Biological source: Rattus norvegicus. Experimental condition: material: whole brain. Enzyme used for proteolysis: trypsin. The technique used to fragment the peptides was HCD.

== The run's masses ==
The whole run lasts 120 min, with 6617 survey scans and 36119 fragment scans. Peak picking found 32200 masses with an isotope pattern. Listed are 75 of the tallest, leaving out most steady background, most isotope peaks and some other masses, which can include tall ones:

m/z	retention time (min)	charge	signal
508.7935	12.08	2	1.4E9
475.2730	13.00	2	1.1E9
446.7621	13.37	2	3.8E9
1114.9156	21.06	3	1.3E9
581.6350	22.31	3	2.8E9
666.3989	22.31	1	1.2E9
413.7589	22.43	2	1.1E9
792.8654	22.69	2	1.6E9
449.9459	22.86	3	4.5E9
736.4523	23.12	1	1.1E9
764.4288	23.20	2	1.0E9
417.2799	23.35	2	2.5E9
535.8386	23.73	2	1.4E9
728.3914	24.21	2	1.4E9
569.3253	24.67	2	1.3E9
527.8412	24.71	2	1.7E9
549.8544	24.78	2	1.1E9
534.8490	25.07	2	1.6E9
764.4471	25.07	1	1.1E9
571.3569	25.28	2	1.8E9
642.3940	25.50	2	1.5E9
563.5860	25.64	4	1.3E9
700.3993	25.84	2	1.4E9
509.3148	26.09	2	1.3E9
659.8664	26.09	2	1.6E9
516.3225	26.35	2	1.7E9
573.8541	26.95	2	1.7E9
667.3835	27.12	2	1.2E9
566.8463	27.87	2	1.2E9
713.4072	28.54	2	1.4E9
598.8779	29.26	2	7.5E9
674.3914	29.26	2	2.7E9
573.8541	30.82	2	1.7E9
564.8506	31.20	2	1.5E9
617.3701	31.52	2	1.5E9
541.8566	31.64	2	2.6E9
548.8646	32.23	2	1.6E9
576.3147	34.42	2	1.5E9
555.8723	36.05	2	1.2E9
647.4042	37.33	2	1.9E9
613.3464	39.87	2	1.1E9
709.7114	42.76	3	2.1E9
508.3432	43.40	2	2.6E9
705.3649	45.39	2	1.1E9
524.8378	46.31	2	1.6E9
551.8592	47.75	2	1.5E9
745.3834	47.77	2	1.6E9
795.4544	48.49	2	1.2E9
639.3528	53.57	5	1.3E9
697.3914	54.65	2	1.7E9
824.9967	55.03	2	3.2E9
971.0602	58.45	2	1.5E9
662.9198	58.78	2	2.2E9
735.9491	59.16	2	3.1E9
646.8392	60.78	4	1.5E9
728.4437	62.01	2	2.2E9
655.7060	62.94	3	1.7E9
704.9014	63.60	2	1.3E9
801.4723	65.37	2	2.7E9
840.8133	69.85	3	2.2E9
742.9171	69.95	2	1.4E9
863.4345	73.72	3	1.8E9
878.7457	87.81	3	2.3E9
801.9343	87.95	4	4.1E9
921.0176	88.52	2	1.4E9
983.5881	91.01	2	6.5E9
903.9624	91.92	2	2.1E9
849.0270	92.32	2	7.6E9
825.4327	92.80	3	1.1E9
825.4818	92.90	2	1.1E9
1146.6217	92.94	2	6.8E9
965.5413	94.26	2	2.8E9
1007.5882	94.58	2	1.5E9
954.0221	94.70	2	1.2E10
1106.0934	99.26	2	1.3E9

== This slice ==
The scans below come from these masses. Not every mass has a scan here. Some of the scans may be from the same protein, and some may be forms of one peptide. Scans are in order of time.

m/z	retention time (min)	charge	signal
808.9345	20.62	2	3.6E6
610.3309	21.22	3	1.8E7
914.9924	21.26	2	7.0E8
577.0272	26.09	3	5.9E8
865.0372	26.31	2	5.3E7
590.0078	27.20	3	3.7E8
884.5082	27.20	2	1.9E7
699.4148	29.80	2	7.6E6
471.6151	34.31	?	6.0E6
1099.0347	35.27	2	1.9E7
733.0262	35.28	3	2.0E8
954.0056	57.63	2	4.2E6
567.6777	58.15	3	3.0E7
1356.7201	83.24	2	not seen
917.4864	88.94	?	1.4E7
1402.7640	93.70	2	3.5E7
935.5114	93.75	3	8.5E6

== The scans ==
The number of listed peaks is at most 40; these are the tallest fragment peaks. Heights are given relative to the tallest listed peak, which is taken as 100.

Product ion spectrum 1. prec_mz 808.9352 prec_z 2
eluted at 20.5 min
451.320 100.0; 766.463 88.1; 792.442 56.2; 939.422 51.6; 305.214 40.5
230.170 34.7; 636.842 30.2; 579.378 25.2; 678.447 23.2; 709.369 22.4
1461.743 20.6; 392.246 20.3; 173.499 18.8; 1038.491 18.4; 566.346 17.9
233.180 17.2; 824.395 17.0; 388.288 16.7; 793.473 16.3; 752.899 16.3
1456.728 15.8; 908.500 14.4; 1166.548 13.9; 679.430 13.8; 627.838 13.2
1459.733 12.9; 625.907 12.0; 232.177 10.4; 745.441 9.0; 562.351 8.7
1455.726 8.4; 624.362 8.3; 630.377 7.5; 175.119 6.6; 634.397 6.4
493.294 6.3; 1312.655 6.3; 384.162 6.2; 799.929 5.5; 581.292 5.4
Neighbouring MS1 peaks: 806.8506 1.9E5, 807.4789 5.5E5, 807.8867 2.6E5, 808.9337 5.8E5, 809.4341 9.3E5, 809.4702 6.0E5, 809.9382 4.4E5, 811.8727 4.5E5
Candidate: (+304.21)-STTDDDVQK(+304.21)
Chance of being right: 99%
From: Nuclear receptor coactivator (Ncoa1, A0A8I6GLM3)
Labelled peaks: 451.320: y1, 939.422: b6, 305.214: whole tag, 579.378: y2, 678.447: y3, 709.369: b4, 392.246: b1, 1038.491: b7, 566.346: a3, 824.395: b5, 793.473: y4, 908.500: y5, 1166.548: b8, 562.351: y2-NH3, 493.294: b2, 799.929: precursor-H2O++

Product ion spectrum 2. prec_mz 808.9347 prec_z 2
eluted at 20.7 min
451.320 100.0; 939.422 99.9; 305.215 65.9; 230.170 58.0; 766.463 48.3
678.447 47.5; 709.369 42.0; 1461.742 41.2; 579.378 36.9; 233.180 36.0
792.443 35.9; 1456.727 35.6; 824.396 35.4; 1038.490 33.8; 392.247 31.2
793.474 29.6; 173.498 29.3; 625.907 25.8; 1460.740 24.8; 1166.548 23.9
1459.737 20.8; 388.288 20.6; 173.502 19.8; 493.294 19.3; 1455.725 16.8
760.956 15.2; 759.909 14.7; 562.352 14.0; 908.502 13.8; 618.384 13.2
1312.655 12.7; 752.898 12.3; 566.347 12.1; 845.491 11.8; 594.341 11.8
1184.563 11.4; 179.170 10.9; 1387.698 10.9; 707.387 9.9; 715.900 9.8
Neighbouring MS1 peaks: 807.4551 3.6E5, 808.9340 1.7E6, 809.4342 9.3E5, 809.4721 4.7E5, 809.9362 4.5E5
The same precursor as scan 1 and at about the same time. The peaks in common include that scan's b6, b7, b8, y1, y2, y3, y4 and y5.
Candidate: (+304.21)-STTDDDVQK(+304.21)
Chance of being right: 99%
From: Nuclear receptor coactivator (Ncoa1, A0A8I6GLM3)
Labelled peaks: 451.320: y1, 939.422: b6, 305.215: whole tag, 678.447: y3, 709.369: b4, 579.378: y2, 824.396: b5, 1038.490: b7, 392.247: b1, 793.474: y4, 1166.548: b8, 493.294: b2, 562.352: y2-NH3, 908.502: y5, 566.347: a3, 594.341: b3

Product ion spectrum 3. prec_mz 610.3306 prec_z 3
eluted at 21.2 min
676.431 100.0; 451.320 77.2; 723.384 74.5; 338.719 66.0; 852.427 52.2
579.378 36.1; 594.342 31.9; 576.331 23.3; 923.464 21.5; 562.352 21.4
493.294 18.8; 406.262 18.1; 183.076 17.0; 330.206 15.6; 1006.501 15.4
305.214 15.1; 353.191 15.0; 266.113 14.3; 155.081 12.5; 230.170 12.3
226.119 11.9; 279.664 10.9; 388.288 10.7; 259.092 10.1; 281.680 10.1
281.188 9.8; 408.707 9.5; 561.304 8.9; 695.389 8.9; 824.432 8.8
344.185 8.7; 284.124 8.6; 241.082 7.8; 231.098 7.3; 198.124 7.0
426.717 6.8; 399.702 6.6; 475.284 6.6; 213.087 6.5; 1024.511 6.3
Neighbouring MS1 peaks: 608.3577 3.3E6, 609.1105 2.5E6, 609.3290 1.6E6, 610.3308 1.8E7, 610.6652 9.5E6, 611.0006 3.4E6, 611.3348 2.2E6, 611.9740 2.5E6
Candidate: (+304.21)-TSTEEATEPQK(+304.21)
Chance of being right: 99%
From: Microtubule-associated protein 1A (Map1a, P34926)
Labelled peaks: 676.431: y3, 451.320: y1, 723.384: b4, 338.719: y3++, 852.427: b5, 579.378: y2, 594.342: b3, 576.331: b3-H2O, 923.464: b6, 562.352: y2-NH3, 493.294: b2, 406.262: b1, 330.206: y3-NH3++, 1006.501: b7-H2O, 305.214: whole tag, 226.119: internal PQ, 259.092: internal EE, 281.680: y2-NH3++, 695.389: a4, 824.432: a5, 241.082: internal EE-H2O, 231.098: internal TE, 198.124: internal PQ-CO, 475.284: b2-H2O, 213.087: internal TE-H2O, 1024.511: b7

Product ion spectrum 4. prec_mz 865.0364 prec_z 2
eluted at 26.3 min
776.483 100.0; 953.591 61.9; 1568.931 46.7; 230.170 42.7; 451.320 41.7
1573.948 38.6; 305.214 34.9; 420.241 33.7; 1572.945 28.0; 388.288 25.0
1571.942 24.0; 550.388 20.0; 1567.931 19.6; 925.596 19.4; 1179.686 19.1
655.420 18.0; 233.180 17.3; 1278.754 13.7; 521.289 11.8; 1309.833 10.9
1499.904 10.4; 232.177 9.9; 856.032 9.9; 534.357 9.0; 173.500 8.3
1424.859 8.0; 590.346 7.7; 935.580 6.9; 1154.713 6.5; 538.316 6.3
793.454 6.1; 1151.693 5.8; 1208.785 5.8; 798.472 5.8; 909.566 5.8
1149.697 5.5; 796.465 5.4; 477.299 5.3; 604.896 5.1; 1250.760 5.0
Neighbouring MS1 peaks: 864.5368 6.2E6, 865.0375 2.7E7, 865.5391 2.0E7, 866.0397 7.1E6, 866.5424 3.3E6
Candidate: (+304.21)-DTK(+304.21)PEVK(+304.21)
Chance of being right: 95%
From: Microtubule-associated protein 1A (Map1a, P34926)
Labelled peaks: 776.483: y4, 953.591: b3, 451.320: y1, 305.214: whole tag, 420.241: b1, 550.388: y2, 925.596: a3, 1179.686: b5, 655.420: y6++, 1278.754: b6, 521.289: b2, 1309.833: y6, 856.032: precursor-H2O++, 534.357: internal TK(+304.21), 590.346: b5++, 935.580: b3-H2O, 1151.693: a5, 1208.785: y5, 604.896: y5++, 1250.760: a6

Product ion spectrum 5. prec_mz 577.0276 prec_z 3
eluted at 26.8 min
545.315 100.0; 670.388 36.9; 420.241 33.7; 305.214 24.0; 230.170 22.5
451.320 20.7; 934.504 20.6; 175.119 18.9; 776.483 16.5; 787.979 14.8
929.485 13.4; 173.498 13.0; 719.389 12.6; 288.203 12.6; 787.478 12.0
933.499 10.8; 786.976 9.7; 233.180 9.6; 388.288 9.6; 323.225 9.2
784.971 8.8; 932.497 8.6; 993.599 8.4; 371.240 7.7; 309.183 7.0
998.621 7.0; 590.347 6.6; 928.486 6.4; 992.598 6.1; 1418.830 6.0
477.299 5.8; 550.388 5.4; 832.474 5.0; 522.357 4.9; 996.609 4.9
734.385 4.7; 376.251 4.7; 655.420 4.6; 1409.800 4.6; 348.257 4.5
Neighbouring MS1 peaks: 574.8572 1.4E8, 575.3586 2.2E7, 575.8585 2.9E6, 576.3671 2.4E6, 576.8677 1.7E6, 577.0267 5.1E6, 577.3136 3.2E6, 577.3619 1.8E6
The same neutral mass as scan 4, in a different charge state. Shared peaks include scan 4's b1, b5++, y1, y2, y4 and y6++.
Candidate: (+304.21)-DTK(+304.21)PEVK(+304.21)
Chance of being right: 90%
From: Microtubule-associated protein 1A (Map1a, P34926)
Labelled peaks: 420.241: b1, 305.214: whole tag, 451.320: y1, 776.483: y4, 590.347: b5++, 477.299: b3++, 550.388: y2, 655.420: y6++

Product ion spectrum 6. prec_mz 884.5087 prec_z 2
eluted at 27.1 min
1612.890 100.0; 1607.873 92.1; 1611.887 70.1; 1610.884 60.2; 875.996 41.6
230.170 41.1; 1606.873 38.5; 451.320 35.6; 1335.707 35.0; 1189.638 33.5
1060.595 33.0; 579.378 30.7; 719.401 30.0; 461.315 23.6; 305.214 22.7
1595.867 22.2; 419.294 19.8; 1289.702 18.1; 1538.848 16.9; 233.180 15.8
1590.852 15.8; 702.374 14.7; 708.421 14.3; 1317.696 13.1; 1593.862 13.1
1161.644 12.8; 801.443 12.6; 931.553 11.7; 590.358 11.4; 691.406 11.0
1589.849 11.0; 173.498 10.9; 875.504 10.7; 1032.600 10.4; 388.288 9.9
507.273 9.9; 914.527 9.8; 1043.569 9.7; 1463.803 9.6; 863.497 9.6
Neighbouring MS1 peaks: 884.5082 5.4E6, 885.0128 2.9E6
Candidate: (+304.21)-REEVLEEGAK(+304.21)
Chance of being right: 99%
From: Microtubule-associated protein 1A (Map1a, P34926)
Labelled peaks: 875.996: precursor-NH3++, 451.320: y1, 1189.638: b7, 1060.595: b6, 579.378: y3, 719.401: b3, 461.315: b1, 305.214: whole tag, 1289.702: y9-H2O, 702.374: b3-NH3, 708.421: y4, 1317.696: b9, 1161.644: a7, 801.443: b4-NH3, 931.553: b5, 590.358: b2, 691.406: a3, 875.504: precursor-H2O++, 1032.600: a6, 914.527: b5-NH3, 1043.569: b6-NH3

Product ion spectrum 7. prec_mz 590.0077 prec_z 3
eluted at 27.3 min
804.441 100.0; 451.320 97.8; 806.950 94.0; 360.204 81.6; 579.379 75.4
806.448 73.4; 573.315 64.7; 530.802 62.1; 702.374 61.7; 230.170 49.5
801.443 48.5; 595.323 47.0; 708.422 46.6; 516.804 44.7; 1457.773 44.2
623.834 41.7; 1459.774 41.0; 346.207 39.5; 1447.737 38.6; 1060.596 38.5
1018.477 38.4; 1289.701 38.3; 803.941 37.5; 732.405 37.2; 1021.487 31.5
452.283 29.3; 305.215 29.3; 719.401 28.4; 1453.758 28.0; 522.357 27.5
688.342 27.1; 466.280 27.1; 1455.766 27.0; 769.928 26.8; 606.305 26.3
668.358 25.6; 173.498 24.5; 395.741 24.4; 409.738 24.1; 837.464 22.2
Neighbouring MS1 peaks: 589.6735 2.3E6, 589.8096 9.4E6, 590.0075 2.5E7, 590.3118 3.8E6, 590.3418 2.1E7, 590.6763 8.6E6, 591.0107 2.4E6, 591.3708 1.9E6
The same neutral mass as scan 6, at another charge and at about the same time. Recurring here: that scan's b3, b6, y1, y3 and y4.
Candidate: (+304.21)-REEVLEEGAK(+304.21)
Chance of being right: 99%
From: Microtubule-associated protein 1A (Map1a, P34926)
Labelled peaks: 451.320: y1, 360.204: b3++, 579.379: y3, 530.802: b6++, 702.374: b3-NH3, 801.443: b4-NH3, 595.323: b7++, 708.422: y4, 516.804: y7-NH3++, 623.834: b8++, 1060.596: b6, 1289.701: y9-H2O, 305.215: whole tag, 719.401: b3, 522.357: y2, 466.280: b5++, 409.738: b4++, 837.464: y5

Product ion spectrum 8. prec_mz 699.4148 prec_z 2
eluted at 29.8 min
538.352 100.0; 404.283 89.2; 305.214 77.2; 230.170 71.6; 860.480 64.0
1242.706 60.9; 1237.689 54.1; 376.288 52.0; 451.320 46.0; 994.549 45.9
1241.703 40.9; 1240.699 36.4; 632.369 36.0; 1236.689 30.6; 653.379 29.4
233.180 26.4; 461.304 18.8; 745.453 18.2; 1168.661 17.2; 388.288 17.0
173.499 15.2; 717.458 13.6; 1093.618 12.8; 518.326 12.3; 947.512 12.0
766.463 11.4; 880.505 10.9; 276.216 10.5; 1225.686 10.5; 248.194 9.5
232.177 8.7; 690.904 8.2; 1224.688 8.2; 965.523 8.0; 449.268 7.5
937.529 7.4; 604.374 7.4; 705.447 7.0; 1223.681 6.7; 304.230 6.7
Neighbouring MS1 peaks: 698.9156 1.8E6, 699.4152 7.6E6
Candidate: (+304.21)-VGGNLDSK(+304.21)
Chance of being right: 99%
From: Glutamate receptor 1 (Gria1, P19490) (or a close relative)
Labelled peaks: 538.352: y2, 404.283: b1, 305.214: whole tag, 860.480: b6, 376.288: a1, 451.320: y1, 994.549: y7, 632.369: b4, 653.379: y3, 461.304: b2, 745.453: b5, 717.458: a5, 518.326: b3, 947.512: b7, 766.463: y4, 880.505: y5, 690.904: precursor-NH3++, 937.529: y6, 604.374: a4

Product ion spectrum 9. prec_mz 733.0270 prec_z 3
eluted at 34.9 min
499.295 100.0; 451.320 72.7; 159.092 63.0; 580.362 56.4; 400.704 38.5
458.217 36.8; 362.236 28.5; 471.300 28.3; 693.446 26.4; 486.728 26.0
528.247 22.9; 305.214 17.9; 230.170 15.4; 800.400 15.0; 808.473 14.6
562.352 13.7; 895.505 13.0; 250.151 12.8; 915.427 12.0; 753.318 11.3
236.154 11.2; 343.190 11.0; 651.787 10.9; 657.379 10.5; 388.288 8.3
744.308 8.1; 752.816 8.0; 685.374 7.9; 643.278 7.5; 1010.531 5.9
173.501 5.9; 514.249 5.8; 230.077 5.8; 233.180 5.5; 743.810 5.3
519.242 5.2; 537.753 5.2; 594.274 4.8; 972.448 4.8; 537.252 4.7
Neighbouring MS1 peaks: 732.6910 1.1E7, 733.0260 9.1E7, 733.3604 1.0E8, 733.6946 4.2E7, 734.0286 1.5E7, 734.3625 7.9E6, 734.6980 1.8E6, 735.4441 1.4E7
Candidate: (+304.21)-GHWDDGTNDSDLEK(+304.21)
Chance of being right: 99%
From: Microtubule-associated protein 1A (Map1a, P34926)
Labelled peaks: 499.295: b2, 451.320: y1, 159.092: W immonium, 580.362: y2, 400.704: b4++, 458.217: b5++, 362.236: b1, 471.300: a2, 693.446: y3, 486.728: b6++, 528.247: b7-H2O++, 305.214: whole tag, 800.400: b4, 808.473: y4, 562.352: y2-H2O, 895.505: y5, 250.151: b2++, 915.427: b5, 753.318: b11++ isotope, 343.190: b3++, 651.787: b9++, 657.379: a3, 744.308: b11-NH3++, 752.816: b11++, 685.374: b3, 643.278: b9-NH3++, 1010.531: y6, 230.077: internal ND, 743.810: b11-H2O++, 537.753: b7++ isotope, 594.274: b8++, 972.448: b6, 537.252: b7++

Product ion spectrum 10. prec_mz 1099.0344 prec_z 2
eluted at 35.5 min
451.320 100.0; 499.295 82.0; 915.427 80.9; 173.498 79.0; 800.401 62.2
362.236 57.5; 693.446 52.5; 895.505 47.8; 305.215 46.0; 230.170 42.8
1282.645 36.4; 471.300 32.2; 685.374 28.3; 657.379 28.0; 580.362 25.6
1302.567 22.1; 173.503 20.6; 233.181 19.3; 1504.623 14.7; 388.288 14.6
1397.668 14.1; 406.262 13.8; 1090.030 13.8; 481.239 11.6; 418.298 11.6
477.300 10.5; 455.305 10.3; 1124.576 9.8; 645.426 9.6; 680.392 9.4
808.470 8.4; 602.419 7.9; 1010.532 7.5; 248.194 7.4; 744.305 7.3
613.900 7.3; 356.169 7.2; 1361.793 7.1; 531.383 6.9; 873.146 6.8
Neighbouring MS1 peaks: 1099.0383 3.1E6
The same neutral mass as scan 9, in a different charge state. The peaks in common include that scan's b4, b5, y1, y2, y3, y4, y5 and y6.
Candidate: (+304.21)-GHWDDGTNDSDLEK(+304.21)
Chance of being right: 99%
From: Microtubule-associated protein 1A (Map1a, P34926)
Labelled peaks: 451.320: y1, 499.295: b2, 915.427: b5, 800.401: b4, 362.236: b1, 693.446: y3, 895.505: y5, 305.215: whole tag, 1282.645: y9, 471.300: a2, 685.374: b3, 657.379: a3, 580.362: y2, 1302.567: b9, 1504.623: b11, 1397.668: y10, 1090.030: precursor-H2O++, 1124.576: y7, 808.470: y4, 1010.532: y6, 744.305: b11-NH3++

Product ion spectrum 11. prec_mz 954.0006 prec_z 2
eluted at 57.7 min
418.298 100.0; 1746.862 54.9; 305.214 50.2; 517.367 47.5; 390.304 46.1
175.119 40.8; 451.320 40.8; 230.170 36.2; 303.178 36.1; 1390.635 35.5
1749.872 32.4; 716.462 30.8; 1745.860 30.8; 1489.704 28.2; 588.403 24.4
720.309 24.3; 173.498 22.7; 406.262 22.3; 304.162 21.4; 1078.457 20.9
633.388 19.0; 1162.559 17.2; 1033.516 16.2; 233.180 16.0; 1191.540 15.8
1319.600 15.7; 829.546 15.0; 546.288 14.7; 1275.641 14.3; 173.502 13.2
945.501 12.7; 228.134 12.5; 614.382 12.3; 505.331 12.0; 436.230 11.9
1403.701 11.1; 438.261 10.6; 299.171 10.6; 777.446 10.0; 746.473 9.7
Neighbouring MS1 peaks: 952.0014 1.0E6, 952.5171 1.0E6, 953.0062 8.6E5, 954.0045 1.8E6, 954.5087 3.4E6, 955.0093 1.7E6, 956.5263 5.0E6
Candidate: (+304.21)-LVAQLTQEC(+57.02)QEQR
Chance of being right: 99%
From: 1-phosphatidylinositol 4,5-bisphosphate phosphodiesterase beta-3 (Plcb3, Q99JE6)
Labelled peaks: 418.298: b1, 305.214: whole tag, 517.367: b2, 390.304: a1, 175.119: y1, 303.178: y2, 1390.635: y11, 716.462: b4, 1489.704: y12, 588.403: b3, 720.309: y5, 1078.457: y8, 1191.540: y9, 1319.600: y10, 829.546: b5, 299.171: internal VAQ
Probable second peptide in the scan: (+304.21)-TVQIEASTVEIEER [z=2] - 304.162: y2, 505.331: b2, 546.288: y4, 633.388: b3, 746.473: b4, 1033.516: y9, 1162.559: y10, 1275.641: y11, 1403.701: y12

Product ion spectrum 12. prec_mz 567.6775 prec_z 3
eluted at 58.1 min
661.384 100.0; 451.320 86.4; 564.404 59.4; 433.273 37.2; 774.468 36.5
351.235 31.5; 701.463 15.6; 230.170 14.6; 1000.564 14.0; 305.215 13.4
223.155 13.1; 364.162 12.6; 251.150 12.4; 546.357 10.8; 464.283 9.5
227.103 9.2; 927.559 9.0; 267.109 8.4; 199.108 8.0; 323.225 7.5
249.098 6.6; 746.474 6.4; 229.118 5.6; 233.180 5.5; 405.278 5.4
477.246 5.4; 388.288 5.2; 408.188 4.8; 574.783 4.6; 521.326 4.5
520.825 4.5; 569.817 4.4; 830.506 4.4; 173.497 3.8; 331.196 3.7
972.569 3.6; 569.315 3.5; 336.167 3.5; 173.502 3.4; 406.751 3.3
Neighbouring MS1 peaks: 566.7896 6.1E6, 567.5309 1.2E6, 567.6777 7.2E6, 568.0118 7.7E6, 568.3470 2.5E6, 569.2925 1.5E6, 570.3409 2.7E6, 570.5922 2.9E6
Candidate: (+304.21)-QLDLPEHLK(+304.21)
Chance of being right: 99%
From: Riboflavin kinase (Rfk, F7FDV5)
Labelled peaks: 661.384: b3, 451.320: y1, 564.404: y2, 433.273: b1, 774.468: b4, 351.235: y3++, 701.463: y3, 1000.564: b6, 305.215: whole tag, 223.155: internal HL-CO, 364.162: internal PEH, 251.150: internal HL, 546.357: b2, 464.283: y5++, 227.103: internal PE, 927.559: y5, 267.109: internal EH, 199.108: internal PE-CO, 249.098: internal EH-H2O, 746.474: a4, 229.118: internal LD, 405.278: a1, 477.246: internal LPEH, 521.326: y6++ isotope, 520.825: y6++, 569.817: b7++ isotope, 830.506: y4, 972.569: a6, 569.315: b7++, 406.751: y4-H2O++

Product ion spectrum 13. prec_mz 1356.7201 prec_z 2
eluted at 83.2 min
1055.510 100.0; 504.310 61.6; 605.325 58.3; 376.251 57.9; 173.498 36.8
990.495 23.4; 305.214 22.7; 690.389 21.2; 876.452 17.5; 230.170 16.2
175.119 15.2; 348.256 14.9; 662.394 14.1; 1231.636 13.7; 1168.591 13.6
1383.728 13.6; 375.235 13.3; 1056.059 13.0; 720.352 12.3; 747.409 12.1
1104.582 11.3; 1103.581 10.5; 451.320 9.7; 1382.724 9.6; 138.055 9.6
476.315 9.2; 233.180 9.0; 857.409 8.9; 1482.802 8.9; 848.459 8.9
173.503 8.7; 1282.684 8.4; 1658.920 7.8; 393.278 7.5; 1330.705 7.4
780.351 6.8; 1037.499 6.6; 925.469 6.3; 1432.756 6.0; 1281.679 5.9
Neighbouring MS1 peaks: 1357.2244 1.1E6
Candidate: (+304.21)-AQWGENLQVTLIPTHDTEVTR
Chance of being right: 99%
From: Microtubule-associated protein 1A (Map1a, P34926)
Labelled peaks: 1055.510: y9, 504.310: b2, 605.325: y5, 376.251: b1, 990.495: b6, 305.214: whole tag, 690.389: b3, 876.452: b5, 175.119: y1, 348.256: a1, 662.394: a3, 1231.636: b8, 1168.591: y10, 1383.728: y12 isotope, 375.235: y3, 720.352: y6, 747.409: b4, 1104.582: b7 isotope, 1103.581: b7, 1382.724: y12, 476.315: a2, 857.409: y7, 848.459: a5, 1282.684: y11 isotope, 1330.705: b9, 1037.499: y9-H2O, 1281.679: y11

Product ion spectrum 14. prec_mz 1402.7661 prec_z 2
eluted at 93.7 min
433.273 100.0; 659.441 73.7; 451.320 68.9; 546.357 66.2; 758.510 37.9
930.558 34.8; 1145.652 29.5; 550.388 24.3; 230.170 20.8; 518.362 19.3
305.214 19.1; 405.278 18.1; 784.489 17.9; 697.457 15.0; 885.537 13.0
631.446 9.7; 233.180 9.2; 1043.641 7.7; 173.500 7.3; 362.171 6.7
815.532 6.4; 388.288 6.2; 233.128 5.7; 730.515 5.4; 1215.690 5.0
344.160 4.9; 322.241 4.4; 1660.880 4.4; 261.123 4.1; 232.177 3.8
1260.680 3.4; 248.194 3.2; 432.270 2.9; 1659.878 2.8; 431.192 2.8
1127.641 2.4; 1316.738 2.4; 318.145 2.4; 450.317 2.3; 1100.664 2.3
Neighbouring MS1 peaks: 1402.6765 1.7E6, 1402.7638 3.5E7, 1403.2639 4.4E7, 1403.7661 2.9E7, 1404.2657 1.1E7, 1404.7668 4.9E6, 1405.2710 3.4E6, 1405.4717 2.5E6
Candidate: (+304.21)-QILVGDIGDTVEDPYTSFVK(+304.21)
Chance of being right: 99%
From: a variant or close relative of Cofilin-1 (Cfl1, P45592)
Labelled peaks: 433.273: b1, 659.441: b3, 451.320: y1, 546.357: b2, 758.510: b4, 930.558: b6, 1145.652: y7, 550.388: y2, 518.362: a2, 305.214: whole tag, 405.278: a1, 784.489: y4, 697.457: y3, 885.537: y5, 631.446: a3, 1043.641: b7, 362.171: internal PYT, 815.532: b5, 233.128: internal PY-CO, 730.515: a4, 1215.690: b9, 344.160: internal PYT-H2O, 1660.880: b13 isotope, 261.123: internal PY, 1260.680: y8, 1659.878: b13, 1127.641: y7-H2O, 1316.738: b10, 1100.664: b8

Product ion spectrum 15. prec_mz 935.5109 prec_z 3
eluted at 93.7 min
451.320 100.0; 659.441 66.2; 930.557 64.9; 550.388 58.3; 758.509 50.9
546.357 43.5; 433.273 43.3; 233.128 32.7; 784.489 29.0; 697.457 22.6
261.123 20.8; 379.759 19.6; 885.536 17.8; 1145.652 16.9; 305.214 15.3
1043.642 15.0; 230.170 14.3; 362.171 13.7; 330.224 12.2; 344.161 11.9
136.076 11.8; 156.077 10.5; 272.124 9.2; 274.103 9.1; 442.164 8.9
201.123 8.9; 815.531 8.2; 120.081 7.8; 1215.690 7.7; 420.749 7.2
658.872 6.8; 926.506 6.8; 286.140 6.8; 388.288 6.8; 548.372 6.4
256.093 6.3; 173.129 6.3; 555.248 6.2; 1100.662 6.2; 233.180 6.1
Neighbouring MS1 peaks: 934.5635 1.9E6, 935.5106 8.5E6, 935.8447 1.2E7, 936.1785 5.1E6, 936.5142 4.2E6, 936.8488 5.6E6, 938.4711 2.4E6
The same neutral mass as scan 14, at another charge and at about the same time. Shared peaks include that scan's b8, b9, y1, y2, y3, y4, y5 and y7.
Candidate: (+304.21)-QILVGDIGDTVEDPYTSFVK(+304.21)
Chance of being right: 99%
From: a variant or close relative of Cofilin-1 (Cfl1, P45592)
Labelled peaks: 451.320: y1, 659.441: b3, 930.557: b6, 550.388: y2, 758.509: b4, 546.357: b2, 433.273: b1, 233.128: internal PY-CO, 784.489: y4, 697.457: y3, 261.123: internal PY, 885.536: y5, 1145.652: y7, 305.214: whole tag, 1043.642: b7, 362.171: internal PYT, 344.161: internal PYT-H2O, 136.076: Y immonium, 272.124: internal VGD, 274.103: internal GDT, 201.123: internal TV, 815.531: b5, 120.081: F immonium, 1215.690: b9, 286.140: internal GDI, 256.093: internal GDT-H2O, 173.129: internal TV-CO, 1100.662: b8

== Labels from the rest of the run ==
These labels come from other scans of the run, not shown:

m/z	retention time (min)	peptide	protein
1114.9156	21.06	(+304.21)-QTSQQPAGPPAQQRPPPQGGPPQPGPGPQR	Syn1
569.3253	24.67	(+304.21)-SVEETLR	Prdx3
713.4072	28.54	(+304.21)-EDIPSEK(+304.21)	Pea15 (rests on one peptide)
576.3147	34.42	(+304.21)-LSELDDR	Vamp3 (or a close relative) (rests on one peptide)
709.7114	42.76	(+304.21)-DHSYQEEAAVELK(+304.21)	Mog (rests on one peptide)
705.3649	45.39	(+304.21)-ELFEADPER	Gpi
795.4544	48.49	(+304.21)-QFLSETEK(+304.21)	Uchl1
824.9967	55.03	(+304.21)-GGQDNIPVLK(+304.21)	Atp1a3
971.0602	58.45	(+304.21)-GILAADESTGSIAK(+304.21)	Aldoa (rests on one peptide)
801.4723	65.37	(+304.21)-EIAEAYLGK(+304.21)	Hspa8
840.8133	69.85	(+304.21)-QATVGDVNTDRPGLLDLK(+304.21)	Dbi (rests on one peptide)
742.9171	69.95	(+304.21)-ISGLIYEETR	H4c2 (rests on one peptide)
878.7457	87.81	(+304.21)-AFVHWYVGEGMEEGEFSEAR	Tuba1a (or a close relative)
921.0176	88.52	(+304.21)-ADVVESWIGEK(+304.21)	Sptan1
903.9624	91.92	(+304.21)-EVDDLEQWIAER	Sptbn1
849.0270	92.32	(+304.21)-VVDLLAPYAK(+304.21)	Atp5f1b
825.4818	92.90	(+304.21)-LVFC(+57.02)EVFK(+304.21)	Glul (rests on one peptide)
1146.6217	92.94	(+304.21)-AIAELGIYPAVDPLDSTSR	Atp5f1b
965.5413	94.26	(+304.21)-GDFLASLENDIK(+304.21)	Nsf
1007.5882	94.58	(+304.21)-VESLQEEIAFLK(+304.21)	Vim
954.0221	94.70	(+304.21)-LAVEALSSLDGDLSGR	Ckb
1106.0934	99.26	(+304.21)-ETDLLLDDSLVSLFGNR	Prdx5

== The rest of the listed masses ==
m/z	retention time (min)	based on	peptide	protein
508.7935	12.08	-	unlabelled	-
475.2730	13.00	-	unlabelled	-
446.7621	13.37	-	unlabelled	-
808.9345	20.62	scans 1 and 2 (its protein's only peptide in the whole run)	(+304.21)-STTDDDVQK(+304.21)	Ncoa1 (rests on one peptide)
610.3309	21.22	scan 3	(+304.21)-TSTEEATEPQK(+304.21)	Map1a
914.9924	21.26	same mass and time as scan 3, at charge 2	(+304.21)-TSTEEATEPQK(+304.21)	Map1a
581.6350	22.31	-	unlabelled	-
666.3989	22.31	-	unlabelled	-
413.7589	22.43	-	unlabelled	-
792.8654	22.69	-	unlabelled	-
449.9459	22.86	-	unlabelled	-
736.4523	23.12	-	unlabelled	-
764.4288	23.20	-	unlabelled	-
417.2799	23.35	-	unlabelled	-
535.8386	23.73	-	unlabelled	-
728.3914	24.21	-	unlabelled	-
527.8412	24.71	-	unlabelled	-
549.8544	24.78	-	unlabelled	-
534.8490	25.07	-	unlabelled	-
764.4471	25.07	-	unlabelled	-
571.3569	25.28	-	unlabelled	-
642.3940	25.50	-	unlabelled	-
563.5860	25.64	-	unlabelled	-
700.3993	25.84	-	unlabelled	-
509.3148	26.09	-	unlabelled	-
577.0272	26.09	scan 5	(+304.21)-DTK(+304.21)PEVK(+304.21)	Map1a
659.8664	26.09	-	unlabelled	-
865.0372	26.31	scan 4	(+304.21)-DTK(+304.21)PEVK(+304.21)	Map1a
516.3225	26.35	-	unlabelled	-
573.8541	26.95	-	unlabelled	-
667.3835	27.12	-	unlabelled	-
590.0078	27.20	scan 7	(+304.21)-REEVLEEGAK(+304.21)	Map1a
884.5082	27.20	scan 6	(+304.21)-REEVLEEGAK(+304.21)	Map1a
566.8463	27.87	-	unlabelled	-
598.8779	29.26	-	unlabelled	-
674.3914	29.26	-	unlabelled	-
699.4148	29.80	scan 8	(+304.21)-VGGNLDSK(+304.21)	Gria1 (or a close relative)
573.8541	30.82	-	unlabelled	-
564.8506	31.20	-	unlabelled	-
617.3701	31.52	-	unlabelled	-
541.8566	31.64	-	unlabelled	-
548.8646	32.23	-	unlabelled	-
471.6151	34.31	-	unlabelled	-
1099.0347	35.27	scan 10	(+304.21)-GHWDDGTNDSDLEK(+304.21)	Map1a
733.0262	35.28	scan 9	(+304.21)-GHWDDGTNDSDLEK(+304.21)	Map1a
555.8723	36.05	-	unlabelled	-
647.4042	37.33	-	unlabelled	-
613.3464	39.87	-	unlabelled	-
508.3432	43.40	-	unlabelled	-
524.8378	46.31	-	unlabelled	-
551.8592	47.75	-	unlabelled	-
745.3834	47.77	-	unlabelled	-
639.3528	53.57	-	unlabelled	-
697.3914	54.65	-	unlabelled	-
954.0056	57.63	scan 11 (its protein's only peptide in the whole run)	(+304.21)-LVAQLTQEC(+57.02)QEQR	Plcb3 (rests on one peptide)
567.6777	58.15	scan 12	(+304.21)-QLDLPEHLK(+304.21)	Rfk
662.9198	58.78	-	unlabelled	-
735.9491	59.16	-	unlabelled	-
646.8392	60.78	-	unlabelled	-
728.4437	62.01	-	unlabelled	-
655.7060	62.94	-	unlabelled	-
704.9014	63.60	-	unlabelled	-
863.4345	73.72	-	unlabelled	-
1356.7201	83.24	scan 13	(+304.21)-AQWGENLQVTLIPTHDTEVTR	Map1a
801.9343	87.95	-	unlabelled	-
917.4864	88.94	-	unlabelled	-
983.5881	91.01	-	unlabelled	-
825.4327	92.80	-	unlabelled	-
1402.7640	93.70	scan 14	(+304.21)-QILVGDIGDTVEDPYTSFVK(+304.21)	a variant or close relative of Cfl1
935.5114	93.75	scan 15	(+304.21)-QILVGDIGDTVEDPYTSFVK(+304.21)	a variant or close relative of Cfl1

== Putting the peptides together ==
- Scans 3, 4, 5, 6, 7, 9, 10 and 13: 5 peptides of Microtubule-associated protein 1A (Map1a, P34926). These scans cover residues 337-346, 451-457, 1112-1122, 2068-2081 and 2716-2736 of its 2774 residues.